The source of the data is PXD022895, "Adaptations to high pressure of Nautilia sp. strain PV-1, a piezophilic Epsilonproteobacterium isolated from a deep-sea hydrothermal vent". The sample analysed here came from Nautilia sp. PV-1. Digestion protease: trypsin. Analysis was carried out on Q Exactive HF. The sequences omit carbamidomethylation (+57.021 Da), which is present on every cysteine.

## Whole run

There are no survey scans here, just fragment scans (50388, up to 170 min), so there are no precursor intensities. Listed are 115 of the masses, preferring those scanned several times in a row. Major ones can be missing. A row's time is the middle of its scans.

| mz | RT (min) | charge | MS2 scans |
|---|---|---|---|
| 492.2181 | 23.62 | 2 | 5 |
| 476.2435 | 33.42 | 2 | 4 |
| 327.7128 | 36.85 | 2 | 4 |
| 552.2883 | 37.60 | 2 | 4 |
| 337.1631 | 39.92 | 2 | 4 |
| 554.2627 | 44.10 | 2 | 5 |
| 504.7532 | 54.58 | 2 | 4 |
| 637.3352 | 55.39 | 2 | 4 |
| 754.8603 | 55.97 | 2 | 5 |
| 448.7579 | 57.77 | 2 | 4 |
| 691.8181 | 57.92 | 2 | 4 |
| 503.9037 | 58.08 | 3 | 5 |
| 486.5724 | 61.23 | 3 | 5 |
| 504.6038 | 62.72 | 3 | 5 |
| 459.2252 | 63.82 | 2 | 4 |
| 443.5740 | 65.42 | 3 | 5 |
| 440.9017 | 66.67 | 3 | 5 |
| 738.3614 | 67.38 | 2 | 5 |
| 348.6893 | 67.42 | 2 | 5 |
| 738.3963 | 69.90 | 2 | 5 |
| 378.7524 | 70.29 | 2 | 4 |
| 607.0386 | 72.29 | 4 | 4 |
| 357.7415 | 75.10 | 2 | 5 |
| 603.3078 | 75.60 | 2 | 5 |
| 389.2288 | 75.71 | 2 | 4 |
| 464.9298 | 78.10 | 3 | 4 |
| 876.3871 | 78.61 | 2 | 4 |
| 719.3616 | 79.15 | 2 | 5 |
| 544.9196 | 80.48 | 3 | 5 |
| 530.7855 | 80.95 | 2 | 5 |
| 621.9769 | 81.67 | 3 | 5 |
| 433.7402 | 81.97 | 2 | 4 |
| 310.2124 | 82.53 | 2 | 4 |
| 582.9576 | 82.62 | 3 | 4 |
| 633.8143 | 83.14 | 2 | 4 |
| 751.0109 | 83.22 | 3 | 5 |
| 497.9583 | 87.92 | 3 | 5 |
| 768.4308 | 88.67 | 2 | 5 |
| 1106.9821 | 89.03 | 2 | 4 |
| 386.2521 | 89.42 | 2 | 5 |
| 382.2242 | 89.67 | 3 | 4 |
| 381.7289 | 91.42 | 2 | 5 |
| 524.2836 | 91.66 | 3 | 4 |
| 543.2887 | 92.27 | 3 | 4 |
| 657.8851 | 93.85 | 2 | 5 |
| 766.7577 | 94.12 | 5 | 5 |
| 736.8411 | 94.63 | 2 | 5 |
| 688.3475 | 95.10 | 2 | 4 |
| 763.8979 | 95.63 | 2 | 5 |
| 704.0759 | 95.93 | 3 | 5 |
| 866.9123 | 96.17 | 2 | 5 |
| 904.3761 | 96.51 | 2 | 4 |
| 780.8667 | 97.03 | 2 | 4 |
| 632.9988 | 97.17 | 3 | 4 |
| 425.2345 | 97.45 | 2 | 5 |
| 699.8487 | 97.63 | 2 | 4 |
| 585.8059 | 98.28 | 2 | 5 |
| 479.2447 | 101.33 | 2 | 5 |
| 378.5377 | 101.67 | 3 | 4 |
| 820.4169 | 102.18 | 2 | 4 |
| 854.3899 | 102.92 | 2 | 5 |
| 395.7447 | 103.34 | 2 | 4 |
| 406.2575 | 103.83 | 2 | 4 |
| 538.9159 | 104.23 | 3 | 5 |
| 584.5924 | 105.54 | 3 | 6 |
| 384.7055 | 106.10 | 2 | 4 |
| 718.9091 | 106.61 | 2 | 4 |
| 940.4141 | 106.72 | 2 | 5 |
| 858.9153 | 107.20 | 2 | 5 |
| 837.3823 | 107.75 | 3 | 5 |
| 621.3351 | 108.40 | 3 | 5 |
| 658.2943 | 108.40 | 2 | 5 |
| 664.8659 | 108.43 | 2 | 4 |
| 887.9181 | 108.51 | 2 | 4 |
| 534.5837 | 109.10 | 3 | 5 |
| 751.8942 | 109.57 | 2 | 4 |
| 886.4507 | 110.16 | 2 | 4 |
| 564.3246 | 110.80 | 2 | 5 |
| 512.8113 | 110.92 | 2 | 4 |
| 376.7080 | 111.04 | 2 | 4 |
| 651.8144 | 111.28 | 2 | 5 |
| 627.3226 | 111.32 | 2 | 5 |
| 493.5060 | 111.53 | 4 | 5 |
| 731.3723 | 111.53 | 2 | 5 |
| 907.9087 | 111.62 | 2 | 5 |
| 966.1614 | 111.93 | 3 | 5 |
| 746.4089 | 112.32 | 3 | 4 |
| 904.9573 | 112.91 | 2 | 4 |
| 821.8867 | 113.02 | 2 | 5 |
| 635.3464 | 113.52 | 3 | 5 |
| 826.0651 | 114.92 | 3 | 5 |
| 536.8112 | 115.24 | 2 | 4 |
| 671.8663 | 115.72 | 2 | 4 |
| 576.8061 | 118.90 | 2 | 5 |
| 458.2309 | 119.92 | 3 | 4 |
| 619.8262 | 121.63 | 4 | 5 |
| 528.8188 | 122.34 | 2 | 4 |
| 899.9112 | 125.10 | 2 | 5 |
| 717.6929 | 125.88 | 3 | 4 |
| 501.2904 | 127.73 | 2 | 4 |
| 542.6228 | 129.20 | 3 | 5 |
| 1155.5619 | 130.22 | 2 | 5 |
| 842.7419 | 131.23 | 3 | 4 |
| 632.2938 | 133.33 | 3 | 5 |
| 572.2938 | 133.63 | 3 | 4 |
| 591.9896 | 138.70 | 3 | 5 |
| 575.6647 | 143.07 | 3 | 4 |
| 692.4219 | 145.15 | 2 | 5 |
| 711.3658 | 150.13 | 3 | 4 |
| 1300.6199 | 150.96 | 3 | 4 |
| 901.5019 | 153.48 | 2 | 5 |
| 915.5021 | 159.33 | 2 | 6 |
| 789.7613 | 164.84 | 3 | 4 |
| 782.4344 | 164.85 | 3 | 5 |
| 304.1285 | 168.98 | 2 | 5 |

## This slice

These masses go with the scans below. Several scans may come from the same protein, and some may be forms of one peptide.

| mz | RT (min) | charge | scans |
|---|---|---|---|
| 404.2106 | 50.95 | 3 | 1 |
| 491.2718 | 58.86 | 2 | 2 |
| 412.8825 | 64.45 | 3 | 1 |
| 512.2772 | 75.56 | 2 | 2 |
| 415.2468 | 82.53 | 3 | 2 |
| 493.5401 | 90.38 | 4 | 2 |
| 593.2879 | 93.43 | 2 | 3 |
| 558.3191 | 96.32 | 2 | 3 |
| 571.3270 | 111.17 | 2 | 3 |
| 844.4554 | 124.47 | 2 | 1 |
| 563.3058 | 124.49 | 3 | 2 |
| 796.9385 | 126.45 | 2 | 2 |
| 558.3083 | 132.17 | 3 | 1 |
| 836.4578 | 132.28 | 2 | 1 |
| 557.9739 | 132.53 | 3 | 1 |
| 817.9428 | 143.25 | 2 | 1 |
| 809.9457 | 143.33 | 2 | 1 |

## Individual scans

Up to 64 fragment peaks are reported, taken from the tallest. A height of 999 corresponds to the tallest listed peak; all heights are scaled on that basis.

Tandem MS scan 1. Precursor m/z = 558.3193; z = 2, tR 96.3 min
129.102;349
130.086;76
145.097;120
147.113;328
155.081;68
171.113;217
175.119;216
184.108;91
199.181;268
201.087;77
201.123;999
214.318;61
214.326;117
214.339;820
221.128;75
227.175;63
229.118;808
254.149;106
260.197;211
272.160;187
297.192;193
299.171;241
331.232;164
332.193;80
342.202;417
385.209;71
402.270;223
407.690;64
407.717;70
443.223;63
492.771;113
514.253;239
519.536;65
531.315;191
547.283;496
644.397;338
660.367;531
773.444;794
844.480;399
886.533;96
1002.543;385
Putative IDs:
1) LGTAEIEAAIK: 0.99
Protein: Acetyl-coenzyme A synthetase (acsA, B9L9V3, Nautilia profundicola)
Assigned peaks: 773.444 y7, 844.480 y8, 1002.543 y10, 129.102 y1-H2O, 644.397 y6, 147.113 y1, 402.270 y4, 171.113 b2, 260.197 y2, 531.315 y5, 272.160 b3, 331.232 y3, 492.771 y10-H2O 2+, 254.149 b3-H2O, 130.086 y1-NH3, 385.209 IEAA internal
Likely also present: DILLISQNAK [z=2] - 229.118 b2, 332.193 y3, 342.202 b3, 547.283 y5, 660.367 y6, 886.533 y8

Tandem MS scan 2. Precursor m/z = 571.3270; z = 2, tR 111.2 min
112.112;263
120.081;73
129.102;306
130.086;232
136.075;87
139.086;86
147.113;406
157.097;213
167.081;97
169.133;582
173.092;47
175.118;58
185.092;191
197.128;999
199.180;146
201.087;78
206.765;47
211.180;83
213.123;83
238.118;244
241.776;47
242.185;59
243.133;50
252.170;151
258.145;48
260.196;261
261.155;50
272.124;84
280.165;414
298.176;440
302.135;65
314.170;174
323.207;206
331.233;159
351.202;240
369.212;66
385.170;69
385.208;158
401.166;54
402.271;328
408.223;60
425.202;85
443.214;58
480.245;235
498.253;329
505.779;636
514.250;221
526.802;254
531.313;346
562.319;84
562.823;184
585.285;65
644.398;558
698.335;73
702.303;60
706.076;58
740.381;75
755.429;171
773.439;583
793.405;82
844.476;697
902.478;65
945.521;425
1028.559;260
Against scan 1, the neutral mass is about 26.02 Da heavier. Recurring here: scan 1's y1, y2, y3, y4, y5, y6, y7 and y8. Shifted by that mass: that scan's b2 to 197.128, b3 to 298.176.
Putative IDs:
1) [Delta:H(2)C(2)]-LGTAEIEAAIK: 0.70
2) something unlisted: 0.30
Protein: Acetyl-coenzyme A synthetase (acsA, B9L9V3, Nautilia profundicola), if the peptide is right
Assigned peaks: 197.128 b2, 844.476 y8, 773.439 y7, 169.133 a2, 644.398 y6, 298.176 b3, 945.521 y9, 280.165 b3-H2O, 147.113 y1, 531.313 y5, 498.253 b5, 402.271 y4, 129.102 y1-H2O, 112.112 a1, 260.196 y2, 351.202 b4-H2O, 480.245 b5-H2O, 130.086 y1-NH3, 314.170 AEI internal, 755.429 y7-H2O, 331.233 y3, 385.208 IEAA internal, 272.124 EAA internal, 562.319 prec-H2O 2+, 793.405 b8-H2O, 201.087 AE internal, 740.381 b7, 369.212 b4, 302.135 TAE internal, 242.185 y2-H2O, 443.214 AEIE internal, 243.133 EI internal, 173.092 TA internal

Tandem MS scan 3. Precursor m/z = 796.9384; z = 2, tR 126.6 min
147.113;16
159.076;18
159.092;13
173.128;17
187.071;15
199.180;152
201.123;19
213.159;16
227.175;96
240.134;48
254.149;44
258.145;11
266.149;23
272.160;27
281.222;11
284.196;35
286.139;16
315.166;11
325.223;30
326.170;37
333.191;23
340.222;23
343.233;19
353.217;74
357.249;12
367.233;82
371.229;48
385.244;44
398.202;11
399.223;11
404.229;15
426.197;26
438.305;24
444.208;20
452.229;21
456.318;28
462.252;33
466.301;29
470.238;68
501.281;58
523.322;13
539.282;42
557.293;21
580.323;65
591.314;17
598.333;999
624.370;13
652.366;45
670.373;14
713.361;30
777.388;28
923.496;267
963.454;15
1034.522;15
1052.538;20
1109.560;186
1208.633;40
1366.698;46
Putative IDs:
1) ILGTVGEPIDPPAWK: 0.99
Protein: Acetyl-coenzyme A synthetase (acsA, B9L9V3, Nautilia profundicola)
Assigned peaks: 598.333 y5, 923.496 y8, 1109.560 y10, 199.180 a2, 227.175 b2, 367.233 b4-H2O, 501.281 y4, 240.134 GTV-H2O internal, 371.229 LGTV internal, 1366.698 y13, 652.366 b7-H2O, 254.149 LGT-H2O internal, 385.244 b4, 1208.633 y11, 326.170 PID internal, 284.196 b3, 462.252 y8 2+, 713.361 y6, 466.301 b5-H2O, 272.160 LGT internal, 333.191 y2, 266.149 PPA internal, 452.229 PPAW internal, 1052.538 y9, 201.123 TV internal, 159.076 GT internal, 173.128 TV-CO internal, 591.314 PIDPPA internal, 147.113 y1, 286.139 VGE internal, 404.229 y3, 1034.522 y9-H2O, 187.071 GE internal, 670.373 b7, 523.322 b6-H2O, 159.092 immonium W, 357.249 a4, 315.166 GTVG internal, 258.145 GTV internal

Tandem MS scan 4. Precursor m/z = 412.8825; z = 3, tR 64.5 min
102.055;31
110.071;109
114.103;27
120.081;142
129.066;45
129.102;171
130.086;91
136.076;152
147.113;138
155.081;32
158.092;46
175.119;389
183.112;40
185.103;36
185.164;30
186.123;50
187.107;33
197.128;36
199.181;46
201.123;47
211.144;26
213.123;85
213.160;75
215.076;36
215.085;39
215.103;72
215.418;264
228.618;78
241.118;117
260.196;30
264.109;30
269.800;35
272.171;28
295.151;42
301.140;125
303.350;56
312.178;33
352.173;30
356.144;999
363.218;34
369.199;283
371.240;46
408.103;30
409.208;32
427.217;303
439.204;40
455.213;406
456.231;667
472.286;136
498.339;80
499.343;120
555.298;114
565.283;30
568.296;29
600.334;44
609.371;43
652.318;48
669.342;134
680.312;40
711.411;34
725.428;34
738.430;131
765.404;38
Putative IDs:
1) [Delta:H(2)C(2)]-VDDVINVSGHR: 0.90
Protein: Acetyl-coenzyme A synthetase (acsA, B9L9V3, Nautilia profundicola)
Assigned peaks: 356.144 b3, 456.231 y4, 455.213 b4, 175.119 y1, 427.217 a4, 369.199 y3, 669.342 y6, 241.118 b2, 555.298 y5, 110.071 immonium H, 213.123 a2, 228.618 y4 2+, 213.160 VI internal, 215.103 DV internal, 652.318 y6-NH3, 158.092 y1-NH3, 295.151 y2-NH3, 439.204 y4-NH3, 765.404 y7-NH3, 185.103 y3 2+, 187.107 VS internal, 312.178 y2, 352.173 y3-NH3, 185.164 VI-CO internal, 568.296 b5

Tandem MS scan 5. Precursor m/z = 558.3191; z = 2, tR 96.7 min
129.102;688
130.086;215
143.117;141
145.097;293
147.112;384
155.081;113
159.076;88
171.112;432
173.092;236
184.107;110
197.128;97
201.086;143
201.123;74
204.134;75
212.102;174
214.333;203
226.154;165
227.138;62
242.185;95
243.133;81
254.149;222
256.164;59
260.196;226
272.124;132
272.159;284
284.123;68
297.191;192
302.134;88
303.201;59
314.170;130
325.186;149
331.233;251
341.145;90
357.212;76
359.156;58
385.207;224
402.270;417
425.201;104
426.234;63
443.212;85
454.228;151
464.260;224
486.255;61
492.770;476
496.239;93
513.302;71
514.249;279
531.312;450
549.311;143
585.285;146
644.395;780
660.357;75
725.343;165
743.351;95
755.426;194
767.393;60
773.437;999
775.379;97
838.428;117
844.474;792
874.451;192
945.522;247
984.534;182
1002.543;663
Same precursor as scan 1 and at about the same time. Recurring here: scan 1's y2, y3, y4, y5, y6, y7, y8 and y10.
Putative IDs:
1) LGTAEIEAAIK: 0.99
Protein: Acetyl-coenzyme A synthetase (acsA, B9L9V3, Nautilia profundicola)
Assigned peaks: 773.437 y7, 844.474 y8, 644.395 y6, 129.102 y1-H2O, 1002.543 y10, 492.770 y10-H2O 2+, 531.312 y5, 171.112 b2, 402.270 y4, 147.112 y1, 145.097 TA-CO internal, 272.159 b3, 331.233 y3, 945.522 y9, 173.092 TA internal, 260.196 y2, 464.260 y9-H2O 2+, 385.207 IEAA internal, 254.149 b3-H2O, 130.086 y1-NH3, 755.426 y7-H2O, 984.534 y10-H2O, 454.228 b5-H2O, 325.186 b4-H2O, 549.311 prec-H2O 2+, 201.086 AE internal, 143.117 a2, 272.124 EAA internal, 314.170 AEI internal, 838.428 b9-H2O, 155.081 TA-H2O internal, 242.185 y2-H2O, 159.076 GT internal, 302.134 TAE internal, 443.212 AEIE internal, 243.133 EI internal, 513.302 y5-H2O, 284.123 TAE-H2O internal, 767.393 b8-H2O, 256.164 AAI internal, 359.156 GTAE internal

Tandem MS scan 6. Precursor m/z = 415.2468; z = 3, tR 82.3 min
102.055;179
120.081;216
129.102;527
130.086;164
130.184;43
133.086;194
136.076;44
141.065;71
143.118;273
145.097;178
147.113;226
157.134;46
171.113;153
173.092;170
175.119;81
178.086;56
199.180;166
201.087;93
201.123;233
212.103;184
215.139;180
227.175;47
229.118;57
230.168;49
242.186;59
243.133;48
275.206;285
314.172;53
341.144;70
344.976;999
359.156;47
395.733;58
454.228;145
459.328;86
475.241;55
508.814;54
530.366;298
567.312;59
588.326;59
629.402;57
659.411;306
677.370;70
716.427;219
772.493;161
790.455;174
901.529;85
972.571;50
Against scan 1, the neutral mass is about 128.09 Da heavier. The peaks in common include that scan's b2 and y1. Moved by the same mass: scan 1's y3 to 459.328 (y4 here), y4 to 530.366 (y5 here), y5 to 659.411 (y6 here), y6 to 772.493 (y7 here), y7 to 901.529 (y8 here).
Putative IDs:
1) LGTAEIEAAIKK: 0.99
Protein: Acetyl-coenzyme A synthetase (acsA, B9L9V3, Nautilia profundicola)
Assigned peaks: 129.102 y1-H2O, 659.411 y6, 530.366 y5, 275.206 y2, 143.118 a2, 147.113 y1, 102.055 immonium E, 130.086 y1-NH3, 772.493 y7, 171.113 b2, 454.228 b5-H2O, 459.328 y4, 901.529 y8, 567.312 b6-H2O, 314.172 AEI internal, 972.571 y9, 230.168 y4 2+, 359.156 GTAE internal

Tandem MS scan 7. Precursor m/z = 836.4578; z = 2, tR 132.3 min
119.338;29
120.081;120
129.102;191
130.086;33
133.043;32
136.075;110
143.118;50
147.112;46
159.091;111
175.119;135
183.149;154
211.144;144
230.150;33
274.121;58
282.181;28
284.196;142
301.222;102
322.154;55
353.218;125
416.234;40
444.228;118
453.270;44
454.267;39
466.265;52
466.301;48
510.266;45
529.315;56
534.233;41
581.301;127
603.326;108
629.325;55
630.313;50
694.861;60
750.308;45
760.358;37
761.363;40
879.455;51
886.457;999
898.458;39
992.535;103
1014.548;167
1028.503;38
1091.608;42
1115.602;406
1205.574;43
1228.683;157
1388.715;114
Putative IDs:
1) GLLCITKPWPSMIR: 0.99
Protein: Acetyl-coenzyme A synthetase (acsA, B9L9V3, Nautilia profundicola)
Assigned peaks: 886.457 y7, 1115.602 y9, 1014.548 y8, 1228.683 y10, 284.196 b3, 175.119 y1, 444.228 b4, 1388.715 y11, 159.091 immonium W, 603.326 y5, 694.861 y11 2+, 274.121 LC internal, 143.118 a2, 416.234 a4, 230.150 TK internal, 133.043 immonium C(cam)

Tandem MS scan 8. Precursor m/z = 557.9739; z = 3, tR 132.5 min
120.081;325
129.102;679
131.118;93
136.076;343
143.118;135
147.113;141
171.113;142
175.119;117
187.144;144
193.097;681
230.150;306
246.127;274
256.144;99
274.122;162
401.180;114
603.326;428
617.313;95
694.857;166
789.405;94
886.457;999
The same neutral mass as scan 7, at another charge and at about the same time. Shared peaks include that scan's y1, y5, y7 and y11 2+.
Putative IDs:
1) GLLCITKPWPSMIR: 0.90
Protein: Acetyl-coenzyme A synthetase (acsA, B9L9V3, Nautilia profundicola)
Assigned peaks: 886.457 y7, 603.326 y5, 694.857 y11 2+, 171.113 b2, 143.118 a2, 175.119 y1, 789.405 y6

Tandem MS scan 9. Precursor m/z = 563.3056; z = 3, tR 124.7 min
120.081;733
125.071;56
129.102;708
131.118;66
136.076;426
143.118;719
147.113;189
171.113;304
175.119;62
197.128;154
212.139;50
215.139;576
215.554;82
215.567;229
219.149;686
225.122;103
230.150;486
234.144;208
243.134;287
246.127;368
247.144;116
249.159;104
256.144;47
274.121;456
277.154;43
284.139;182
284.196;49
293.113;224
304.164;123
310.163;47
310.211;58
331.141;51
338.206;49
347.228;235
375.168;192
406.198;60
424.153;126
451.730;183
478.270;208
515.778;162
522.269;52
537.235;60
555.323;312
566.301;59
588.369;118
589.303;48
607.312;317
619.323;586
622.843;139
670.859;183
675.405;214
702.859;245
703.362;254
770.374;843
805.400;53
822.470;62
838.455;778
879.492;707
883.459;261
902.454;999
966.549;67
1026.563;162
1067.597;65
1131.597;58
Against scan 7, the neutral mass is about 15.99 Da heavier. The peaks in common include that scan's b3 and y1. Moved by the same mass, divided by the ion's charge: scan 7's y5 to 619.323, y7 to 902.454, y9 to 1131.597, y11 2+ to 702.859.
Putative IDs:
1) GLLCITKPWPSM[Oxidation]IR: 0.99
Protein: Acetyl-coenzyme A synthetase (acsA, B9L9V3, Nautilia profundicola)
Assigned peaks: 902.454 y7, 838.455 y7-CH4SO, 143.118 a2, 619.323 y5, 555.323 y5-CH4SO, 171.113 b2, 703.362 y11 2+ M+1, 702.859 y11 2+, 375.168 CIT internal, 670.859 y11-CH4SO 2+, 451.730 y7 2+, 515.778 y8 2+, 622.843 y10 2+, 966.549 y8-CH4SO, 1067.597 y9-CH4SO, 175.119 y1, 566.301 y9 2+, 1131.597 y9, 805.400 y6, 522.269 y4, 284.196 b3, 310.163 y5 2+

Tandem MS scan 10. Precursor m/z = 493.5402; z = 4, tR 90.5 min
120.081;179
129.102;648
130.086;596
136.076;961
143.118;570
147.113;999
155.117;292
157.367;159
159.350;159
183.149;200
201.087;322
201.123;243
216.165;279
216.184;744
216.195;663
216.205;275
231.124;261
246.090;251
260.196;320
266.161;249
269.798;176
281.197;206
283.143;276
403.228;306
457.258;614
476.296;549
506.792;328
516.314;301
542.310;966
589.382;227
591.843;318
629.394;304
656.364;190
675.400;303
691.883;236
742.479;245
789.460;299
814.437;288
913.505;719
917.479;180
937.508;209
Putative IDs:
1) KHPLIAEVAVVGRPDEIK: 0.99
Protein: Acetyl-coenzyme A synthetase (acsA, B9L9V3, Nautilia profundicola)
Assigned peaks: 147.113 y1, 542.310 y10 2+, 913.505 y8, 129.102 y1-H2O, 457.258 y8 2+, 130.086 y1-NH3, 476.296 b4, 506.792 y9 2+, 201.087 AE internal, 260.196 y2, 591.843 y11 2+, 789.460 b7, 814.437 y7, 266.161 b2, 691.883 y13 2+, 589.382 b5, 656.364 y12 2+

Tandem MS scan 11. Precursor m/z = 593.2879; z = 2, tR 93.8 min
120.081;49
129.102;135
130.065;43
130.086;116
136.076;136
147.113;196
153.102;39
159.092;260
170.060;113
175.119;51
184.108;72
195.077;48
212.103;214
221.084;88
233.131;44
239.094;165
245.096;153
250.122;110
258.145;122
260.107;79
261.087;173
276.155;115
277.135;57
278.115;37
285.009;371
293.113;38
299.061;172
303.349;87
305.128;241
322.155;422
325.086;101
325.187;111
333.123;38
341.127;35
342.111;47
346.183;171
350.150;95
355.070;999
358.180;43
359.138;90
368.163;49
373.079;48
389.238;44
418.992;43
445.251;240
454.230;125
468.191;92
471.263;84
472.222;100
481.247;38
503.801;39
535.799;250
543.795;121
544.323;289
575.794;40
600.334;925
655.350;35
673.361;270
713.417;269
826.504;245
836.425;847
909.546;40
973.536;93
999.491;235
Putative IDs:
1) WYYEVVGGGR: 0.99
Protein: Acetyl-coenzyme A synthetase (acsA, B9L9V3, Nautilia profundicola)
Assigned peaks: 836.425 y8, 322.155 a2, 544.323 y6, 673.361 y7, 159.092 immonium W, 445.251 y5, 999.491 y9, 346.183 y4, 136.076 immonium Y, 350.150 b2, 175.119 y1, 655.350 y7-H2O

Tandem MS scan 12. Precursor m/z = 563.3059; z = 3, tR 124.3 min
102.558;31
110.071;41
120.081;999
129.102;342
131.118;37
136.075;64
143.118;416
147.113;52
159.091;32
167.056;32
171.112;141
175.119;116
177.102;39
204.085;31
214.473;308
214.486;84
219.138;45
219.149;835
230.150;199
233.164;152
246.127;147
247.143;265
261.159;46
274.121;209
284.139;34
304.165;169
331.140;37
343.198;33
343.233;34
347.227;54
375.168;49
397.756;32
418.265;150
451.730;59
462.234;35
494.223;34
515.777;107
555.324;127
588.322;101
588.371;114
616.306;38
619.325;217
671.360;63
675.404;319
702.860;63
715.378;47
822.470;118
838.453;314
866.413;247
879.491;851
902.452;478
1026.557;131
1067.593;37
The same precursor as scan 9 and at about the same time. Shared peaks include that scan's b2, y1, y5, y7, y7 2+, y8 2+ and y11 2+.
Putative IDs:
1) GLLCITKPWPSM[Oxidation]IR: 0.90
Protein: Acetyl-coenzyme A synthetase (acsA, B9L9V3, Nautilia profundicola)
Assigned peaks: 902.452 y7, 143.118 a2, 838.453 y7-CH4SO, 619.325 y5, 171.112 b2, 555.324 y5-CH4SO, 175.119 y1, 515.777 y8 2+, 702.860 y11 2+, 451.730 y7 2+, 1067.593 y9-CH4SO, 159.091 immonium W

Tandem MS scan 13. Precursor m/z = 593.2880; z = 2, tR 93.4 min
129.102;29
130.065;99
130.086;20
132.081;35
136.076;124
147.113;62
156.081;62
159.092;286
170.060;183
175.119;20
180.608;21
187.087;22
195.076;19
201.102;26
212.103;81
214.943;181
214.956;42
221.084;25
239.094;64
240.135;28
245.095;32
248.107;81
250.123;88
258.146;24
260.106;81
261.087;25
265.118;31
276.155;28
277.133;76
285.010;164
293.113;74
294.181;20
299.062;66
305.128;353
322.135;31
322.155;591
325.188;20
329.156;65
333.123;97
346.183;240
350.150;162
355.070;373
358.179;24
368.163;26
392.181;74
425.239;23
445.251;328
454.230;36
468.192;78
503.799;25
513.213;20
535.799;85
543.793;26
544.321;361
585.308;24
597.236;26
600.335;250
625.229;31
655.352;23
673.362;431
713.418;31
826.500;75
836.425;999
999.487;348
Same precursor as scan 11 and at about the same time. Recurring here: that scan's b2, y1, y4, y5, y6, y7, y8 and y9.
Putative IDs:
1) WYYEVVGGGR: 0.99
Protein: Acetyl-coenzyme A synthetase (acsA, B9L9V3, Nautilia profundicola)
Assigned peaks: 836.425 y8, 322.155 a2, 673.362 y7, 544.321 y6, 999.487 y9, 445.251 y5, 159.092 immonium W, 346.183 y4, 350.150 b2, 136.076 immonium Y, 293.113 YE internal, 392.181 YEV internal, 329.156 y4-NH3, 265.118 YE-CO internal, 655.352 y7-H2O, 513.213 b3, 175.119 y1

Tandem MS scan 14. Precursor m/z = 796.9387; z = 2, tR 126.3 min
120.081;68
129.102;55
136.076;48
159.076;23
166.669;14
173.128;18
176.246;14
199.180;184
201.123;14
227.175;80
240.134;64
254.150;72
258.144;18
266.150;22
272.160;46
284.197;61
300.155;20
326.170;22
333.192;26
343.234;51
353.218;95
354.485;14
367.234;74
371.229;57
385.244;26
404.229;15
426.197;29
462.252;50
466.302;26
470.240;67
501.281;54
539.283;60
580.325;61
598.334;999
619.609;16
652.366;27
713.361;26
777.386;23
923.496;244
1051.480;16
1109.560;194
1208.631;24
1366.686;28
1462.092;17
Same precursor as scan 3 and at about the same time. Recurring here: scan 3's y3, y4, y5, y6, y8, y8 2+, y10 and y11.
Putative IDs:
1) ILGTVGEPIDPPAWK: 0.99
Protein: Acetyl-coenzyme A synthetase (acsA, B9L9V3, Nautilia profundicola)
Assigned peaks: 598.334 y5, 923.496 y8, 1109.560 y10, 199.180 a2, 227.175 b2, 367.234 b4-H2O, 254.150 LGT-H2O internal, 240.134 GTV-H2O internal, 284.197 b3, 371.229 LGTV internal, 129.102 y1-H2O, 501.281 y4, 462.252 y8 2+, 272.160 LGT internal, 652.366 b7-H2O, 385.244 b4, 333.192 y2, 713.361 y6, 466.302 b5-H2O, 1208.631 y11, 159.076 GT internal, 326.170 PID internal, 266.150 PPA internal, 173.128 TV-CO internal, 258.144 GTV internal, 404.229 y3, 201.123 TV internal

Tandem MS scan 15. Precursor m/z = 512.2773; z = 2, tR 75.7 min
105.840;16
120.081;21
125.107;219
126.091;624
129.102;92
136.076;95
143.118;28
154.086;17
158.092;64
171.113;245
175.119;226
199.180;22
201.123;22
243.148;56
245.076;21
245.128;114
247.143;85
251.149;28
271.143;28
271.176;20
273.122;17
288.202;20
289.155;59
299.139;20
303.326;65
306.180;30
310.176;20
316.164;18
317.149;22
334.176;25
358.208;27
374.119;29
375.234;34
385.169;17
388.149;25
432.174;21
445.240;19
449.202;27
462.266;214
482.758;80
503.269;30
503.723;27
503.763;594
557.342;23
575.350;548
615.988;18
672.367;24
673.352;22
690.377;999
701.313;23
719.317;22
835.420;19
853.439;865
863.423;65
Putative IDs:
1) [Acetyl]-KYDLSSLR: 0.90
Protein: Acetyl-coenzyme A synthetase (acsA, B9L9V3, Nautilia profundicola)
Assigned peaks: 690.377 y6, 853.439 y7, 503.763 prec-NH3 2+, 575.350 y5, 171.113 b1, 175.119 y1, 462.266 y4, 136.076 immonium Y, 158.092 y1-NH3, 375.234 y3, 503.269 prec-H2O 2+, 306.180 a2, 143.118 a1, 449.202 b3, 358.208 y3-NH3, 334.176 b2, 672.367 y6-H2O, 557.342 y5-H2O, 673.352 y6-NH3, 201.123 LS internal, 317.149 b2-NH3, 719.317 b6-NH3, 432.174 b3-NH3, 271.176 y2-NH3, 288.202 y2, 445.240 y4-NH3, 316.164 b2-H2O

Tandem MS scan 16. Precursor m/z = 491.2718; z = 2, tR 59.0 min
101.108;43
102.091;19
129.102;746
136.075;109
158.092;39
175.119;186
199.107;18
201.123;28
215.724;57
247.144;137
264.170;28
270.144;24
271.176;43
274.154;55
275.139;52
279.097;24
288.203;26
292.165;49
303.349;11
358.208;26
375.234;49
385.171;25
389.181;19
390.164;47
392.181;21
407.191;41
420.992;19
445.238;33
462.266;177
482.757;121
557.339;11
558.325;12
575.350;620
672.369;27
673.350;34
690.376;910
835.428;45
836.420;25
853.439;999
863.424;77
Compared with scan 15, this peptide measures about 42.01 Da lighter. Shared peaks include scan 15's y1, y2, y3, y4, y5, y6 and y7. Shifted by that mass: scan 15's b2 to 292.165, b3 to 407.191.
Putative IDs:
1) KYDLSSLR: 0.99
Protein: Acetyl-coenzyme A synthetase (acsA, B9L9V3, Nautilia profundicola)
Assigned peaks: 853.439 y7, 690.376 y6, 575.350 y5, 175.119 y1, 462.266 y4, 482.757 prec-NH3 2+, 136.075 immonium Y, 274.154 b2-H2O, 275.139 b2-NH3, 292.165 b2, 375.234 y3, 390.164 b3-NH3, 835.428 y7-H2O, 101.108 a1, 271.176 y2-NH3, 407.191 b3, 158.092 y1-NH3, 673.350 y6-NH3, 445.238 y4-NH3, 264.170 a2, 201.123 LS internal, 672.369 y6-H2O, 288.203 y2, 358.208 y3-NH3, 836.420 y7-NH3, 279.097 YD internal, 392.181 YDL internal, 389.181 b3-H2O, 558.325 y5-NH3, 557.339 y5-H2O

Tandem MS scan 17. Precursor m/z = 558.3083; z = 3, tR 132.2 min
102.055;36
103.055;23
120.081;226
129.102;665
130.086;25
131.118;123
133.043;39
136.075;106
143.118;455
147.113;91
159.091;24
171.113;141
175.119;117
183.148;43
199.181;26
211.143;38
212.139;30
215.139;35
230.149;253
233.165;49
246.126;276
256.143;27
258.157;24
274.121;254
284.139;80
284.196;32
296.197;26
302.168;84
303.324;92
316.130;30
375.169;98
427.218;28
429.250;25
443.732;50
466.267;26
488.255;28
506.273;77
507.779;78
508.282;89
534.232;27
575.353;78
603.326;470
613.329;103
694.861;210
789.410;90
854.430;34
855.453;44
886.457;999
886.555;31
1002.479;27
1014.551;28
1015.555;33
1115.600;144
Putative IDs:
1) GLLCITKPWPSMIR at M+1: 0.99
Protein: Acetyl-coenzyme A synthetase (acsA, B9L9V3, Nautilia profundicola)
Assigned peaks: 886.457 y7, 603.326 y5, 143.118 a2, 246.126 LC-CO internal, 274.121 LC internal, 230.149 TK internal, 694.861 y11 2+, 1115.600 y9, 171.113 b2, 175.119 y1, 375.169 CIT internal, 789.410 y6, 508.282 y8 2+ M+1, 302.168 y5 2+, 284.139 PW internal, 507.779 y8 2+, 506.273 y4, 443.732 y7 2+, 133.043 immonium C(cam), 215.139 IT internal, 1015.555 y8 M+1, 284.196 b3, 316.130 PSM internal, 212.139 TK-H2O internal, 1014.551 y8, 488.255 LCIT internal, 256.143 PW-CO internal, 159.091 immonium W

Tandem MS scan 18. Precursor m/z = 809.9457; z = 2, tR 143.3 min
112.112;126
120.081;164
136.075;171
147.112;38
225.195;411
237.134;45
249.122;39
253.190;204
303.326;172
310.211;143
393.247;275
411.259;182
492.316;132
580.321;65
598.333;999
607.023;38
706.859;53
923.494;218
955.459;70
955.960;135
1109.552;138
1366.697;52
Against scan 14, the neutral mass is about 26.01 Da heavier. Shared peaks include scan 14's y5, y8 and y10. Shifted by that mass: that scan's b2 to 253.190, b3 to 310.211, b4 to 411.259.
Putative IDs:
1) [Delta:H(2)C(2)]-ILGTVGEPIDPPAWK: 0.90
Protein: Acetyl-coenzyme A synthetase (acsA, B9L9V3, Nautilia profundicola)
Assigned peaks: 598.333 y5, 225.195 a2, 393.247 b4-H2O, 923.494 y8, 253.190 b2, 411.259 b4, 310.211 b3, 1109.552 y10, 492.316 b5-H2O, 112.112 a1, 1366.697 y13, 147.112 y1

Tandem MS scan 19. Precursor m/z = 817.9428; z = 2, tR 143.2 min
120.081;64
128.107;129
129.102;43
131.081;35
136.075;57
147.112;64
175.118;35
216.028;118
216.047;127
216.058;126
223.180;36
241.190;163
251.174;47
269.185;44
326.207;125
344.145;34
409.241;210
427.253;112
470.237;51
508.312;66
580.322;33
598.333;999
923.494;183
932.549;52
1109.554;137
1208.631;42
Compared with scan 14, this peptide measures about 42.01 Da heavier. Shared peaks include scan 14's y5, y8, y10 and y11. Moved by the same mass: scan 14's b2 to 269.185, b3 to 326.207, b4 to 427.253.
Putative IDs:
1) [Acetyl]-ILGTVGEPIDPPAWK: 0.85
2) something unlisted: 0.15
Protein: Acetyl-coenzyme A synthetase (acsA, B9L9V3, Nautilia profundicola)
Assigned peaks: 598.333 y5, 409.241 b4-H2O, 923.494 y8, 241.190 a2, 1109.554 y10, 128.107 a1, 326.207 b3, 427.253 b4, 508.312 b5-H2O, 147.112 y1, 251.174 b2-H2O, 269.185 b2, 129.102 y1-H2O, 1208.631 y11

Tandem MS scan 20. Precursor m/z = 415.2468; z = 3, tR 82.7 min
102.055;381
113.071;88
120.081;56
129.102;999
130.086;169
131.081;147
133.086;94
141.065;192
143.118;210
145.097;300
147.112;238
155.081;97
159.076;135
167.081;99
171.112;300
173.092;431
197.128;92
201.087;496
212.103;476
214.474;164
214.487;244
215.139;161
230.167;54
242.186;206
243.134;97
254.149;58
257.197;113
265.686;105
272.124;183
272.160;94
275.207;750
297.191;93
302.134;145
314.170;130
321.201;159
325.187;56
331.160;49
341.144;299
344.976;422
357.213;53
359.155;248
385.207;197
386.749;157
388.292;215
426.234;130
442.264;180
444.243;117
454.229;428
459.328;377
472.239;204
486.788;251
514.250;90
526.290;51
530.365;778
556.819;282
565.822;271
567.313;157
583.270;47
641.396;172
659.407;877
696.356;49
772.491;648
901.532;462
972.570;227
Same precursor as scan 6 and at about the same time. The peaks in common include scan 6's y2, y4, y4 2+, y5, y6, y7, y8 and y9.
Putative IDs:
1) LGTAEIEAAIKK: 0.99
Protein: Acetyl-coenzyme A synthetase (acsA, B9L9V3, Nautilia profundicola)
Assigned peaks: 129.102 y1-H2O, 659.407 y6, 530.365 y5, 275.207 y2, 772.491 y7, 201.087 AE internal, 901.532 y8, 173.092 TA internal, 454.229 b5-H2O, 102.055 immonium E, 459.328 y4, 145.097 TA-CO internal, 171.112 b2, 556.819 y11-H2O 2+, 565.822 y11 2+, 486.788 y9 2+, 359.155 GTAE internal, 147.112 y1, 972.570 y9, 388.292 y3, 143.118 a2, 242.186 IK internal, 472.239 b5, 385.207 IEAA internal, 141.065 GT-H2O internal, 272.124 EAA internal, 442.264 y8-H2O 2+, 641.396 y6-H2O, 130.086 y1-NH3, 215.139 EI-CO internal, 321.201 y6-H2O 2+, 386.749 y7 2+, 567.313 b6-H2O, 131.081 GT-CO internal, 302.134 TAE internal, 159.076 GT internal, 314.170 AEI internal, 444.243 a5, 257.197 y2-H2O, 265.686 y5 2+, 155.081 TA-H2O internal, 243.134 EI internal, 272.160 b3, 254.149 b3-H2O, 325.187 b4-H2O, 230.167 y4 2+, 696.356 b7-H2O

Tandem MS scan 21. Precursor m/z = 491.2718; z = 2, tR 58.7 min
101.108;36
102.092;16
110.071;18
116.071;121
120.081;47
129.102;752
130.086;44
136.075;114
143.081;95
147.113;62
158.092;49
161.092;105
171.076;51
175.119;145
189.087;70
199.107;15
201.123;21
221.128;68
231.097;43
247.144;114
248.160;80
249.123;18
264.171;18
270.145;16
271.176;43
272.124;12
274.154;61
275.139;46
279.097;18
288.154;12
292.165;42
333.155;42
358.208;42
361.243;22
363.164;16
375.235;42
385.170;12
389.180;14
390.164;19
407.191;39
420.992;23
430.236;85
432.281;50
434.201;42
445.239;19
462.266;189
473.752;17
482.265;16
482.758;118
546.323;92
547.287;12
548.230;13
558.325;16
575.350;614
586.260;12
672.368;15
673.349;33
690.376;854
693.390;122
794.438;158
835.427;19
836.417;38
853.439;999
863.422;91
The same precursor as scan 16 and at about the same time. Shared peaks include that scan's b2, b3, y1, y3, y4, y5, y6 and y7.
Putative IDs:
1) KYDLSSLR: 0.99
Protein: Acetyl-coenzyme A synthetase (acsA, B9L9V3, Nautilia profundicola)
Assigned peaks: 853.439 y7, 690.376 y6, 575.350 y5, 462.266 y4, 175.119 y1, 482.758 prec-NH3 2+, 136.075 immonium Y, 274.154 b2-H2O, 158.092 y1-NH3, 275.139 b2-NH3, 271.176 y2-NH3, 358.208 y3-NH3, 375.235 y3, 292.165 b2, 407.191 b3, 836.417 y7-NH3, 101.108 a1, 673.349 y6-NH3, 201.123 LS internal, 445.239 y4-NH3, 390.164 b3-NH3, 835.427 y7-H2O, 279.097 YD internal, 264.171 a2, 270.145 LSS-H2O internal, 558.325 y5-NH3, 482.265 prec-H2O 2+, 672.368 y6-H2O, 389.180 b3-H2O, 288.154 LSS internal

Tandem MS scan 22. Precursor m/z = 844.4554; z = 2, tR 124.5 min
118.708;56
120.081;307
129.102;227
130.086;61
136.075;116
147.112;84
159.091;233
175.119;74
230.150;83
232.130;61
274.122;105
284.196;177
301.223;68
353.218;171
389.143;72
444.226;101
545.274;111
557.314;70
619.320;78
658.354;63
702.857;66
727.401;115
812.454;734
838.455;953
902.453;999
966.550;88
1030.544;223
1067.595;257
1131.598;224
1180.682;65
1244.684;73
Same neutral mass as scan 12, in a different charge state and at about the same time. Shared peaks include scan 12's y1, y5, y7 and y11 2+.
Putative IDs:
1) GLLCITKPWPSM[Oxidation]IR: 0.99
Protein: Acetyl-coenzyme A synthetase (acsA, B9L9V3, Nautilia profundicola)
Assigned peaks: 902.453 y7, 838.455 y7-CH4SO, 812.454 prec-CH4SO 2+, 1067.595 y9-CH4SO, 159.091 immonium W, 1131.598 y9, 1030.544 y8, 284.196 b3, 444.226 b4, 966.550 y8-CH4SO, 619.320 y5, 175.119 y1, 1244.684 y10, 557.314 b5, 702.857 y11 2+, 1180.682 y10-CH4SO, 658.354 b6

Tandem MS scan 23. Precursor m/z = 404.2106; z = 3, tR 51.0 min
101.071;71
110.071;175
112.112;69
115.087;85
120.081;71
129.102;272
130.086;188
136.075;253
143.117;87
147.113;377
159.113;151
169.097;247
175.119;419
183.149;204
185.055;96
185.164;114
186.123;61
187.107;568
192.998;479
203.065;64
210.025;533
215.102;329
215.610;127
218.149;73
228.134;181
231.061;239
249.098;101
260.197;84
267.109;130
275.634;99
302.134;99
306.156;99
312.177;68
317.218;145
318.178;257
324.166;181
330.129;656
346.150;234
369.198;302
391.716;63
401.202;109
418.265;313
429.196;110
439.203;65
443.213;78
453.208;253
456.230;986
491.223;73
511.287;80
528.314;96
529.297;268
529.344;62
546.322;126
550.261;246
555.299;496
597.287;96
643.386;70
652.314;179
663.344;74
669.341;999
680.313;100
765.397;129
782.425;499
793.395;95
Compared with scan 4, this peptide measures about 26.02 Da lighter. The peaks in common include scan 4's y1, y2, y3, y4, y5 and y6. Moved by the same mass: that scan's b2 to 215.102, b3 to 330.129, b4 to 429.196.
Putative IDs:
1) VDDVINVSGHR: 0.99
Protein: Acetyl-coenzyme A synthetase (acsA, B9L9V3, Nautilia profundicola)
Assigned peaks: 669.341 y6, 456.230 y4, 330.129 b3, 187.107 a2, 782.425 y7, 555.299 y5, 175.119 y1, 215.102 b2, 369.198 y3, 231.061 DD internal, 228.134 IN internal, 652.314 y6-NH3, 110.071 immonium H, 765.397 y7-NH3, 429.196 b4, 401.202 a4, 302.134 a3, 443.213 DDVI internal, 312.177 y2, 439.203 y4-NH3, 203.065 DD-CO internal, 391.716 y7 2+
Likely also present: SVHEPLQTGLK [z=3] - 147.113 y1, 260.197 y2, 317.218 y3, 324.166 b3, 418.265 y4, 453.208 b4, 546.322 y5, 550.261 b5, 663.344 b6

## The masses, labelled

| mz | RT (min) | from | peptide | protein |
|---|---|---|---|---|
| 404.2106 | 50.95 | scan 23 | VDDVINVSGHR | acsA |
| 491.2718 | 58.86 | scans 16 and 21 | KYDLSSLR | acsA |
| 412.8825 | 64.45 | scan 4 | [Delta:H(2)C(2)]-VDDVINVSGHR | acsA |
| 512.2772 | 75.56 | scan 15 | [Acetyl]-KYDLSSLR | acsA |
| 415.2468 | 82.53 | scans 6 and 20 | LGTAEIEAAIKK | acsA |
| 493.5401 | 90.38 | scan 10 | KHPLIAEVAVVGRPDEIK | acsA |
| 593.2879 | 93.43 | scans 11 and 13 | WYYEVVGGGR | acsA |
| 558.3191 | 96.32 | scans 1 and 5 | LGTAEIEAAIK | acsA |
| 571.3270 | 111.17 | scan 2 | [Delta:H(2)C(2)]-LGTAEIEAAIK (uncertain) | acsA, if the peptide is right |
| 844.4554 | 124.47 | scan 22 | GLLCITKPWPSM[Oxidation]IR | acsA |
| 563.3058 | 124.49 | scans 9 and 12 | GLLCITKPWPSM[Oxidation]IR | acsA |
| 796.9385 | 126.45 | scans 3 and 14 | ILGTVGEPIDPPAWK | acsA |
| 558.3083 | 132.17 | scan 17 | GLLCITKPWPSMIR at M+1 | acsA |
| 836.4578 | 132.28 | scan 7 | GLLCITKPWPSMIR | acsA |
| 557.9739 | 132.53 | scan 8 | GLLCITKPWPSMIR | acsA |
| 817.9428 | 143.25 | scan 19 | [Acetyl]-ILGTVGEPIDPPAWK | acsA |
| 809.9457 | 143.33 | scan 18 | [Delta:H(2)C(2)]-ILGTVGEPIDPPAWK | acsA |

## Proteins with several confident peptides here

- Scans 1, 3, 4, 5, 6, 7, 8, 9, 10, 11, 12, 13, 14, 15, 16, 17, 18, 19, 20, 21, 22 and 23: 8 peptides of Acetyl-coenzyme A synthetase (acsA, B9L9V3, Nautilia profundicola). These scans cover residues 369-401, 457-470 and 515-554 of its 651 residues. Scan 2 may belong here too.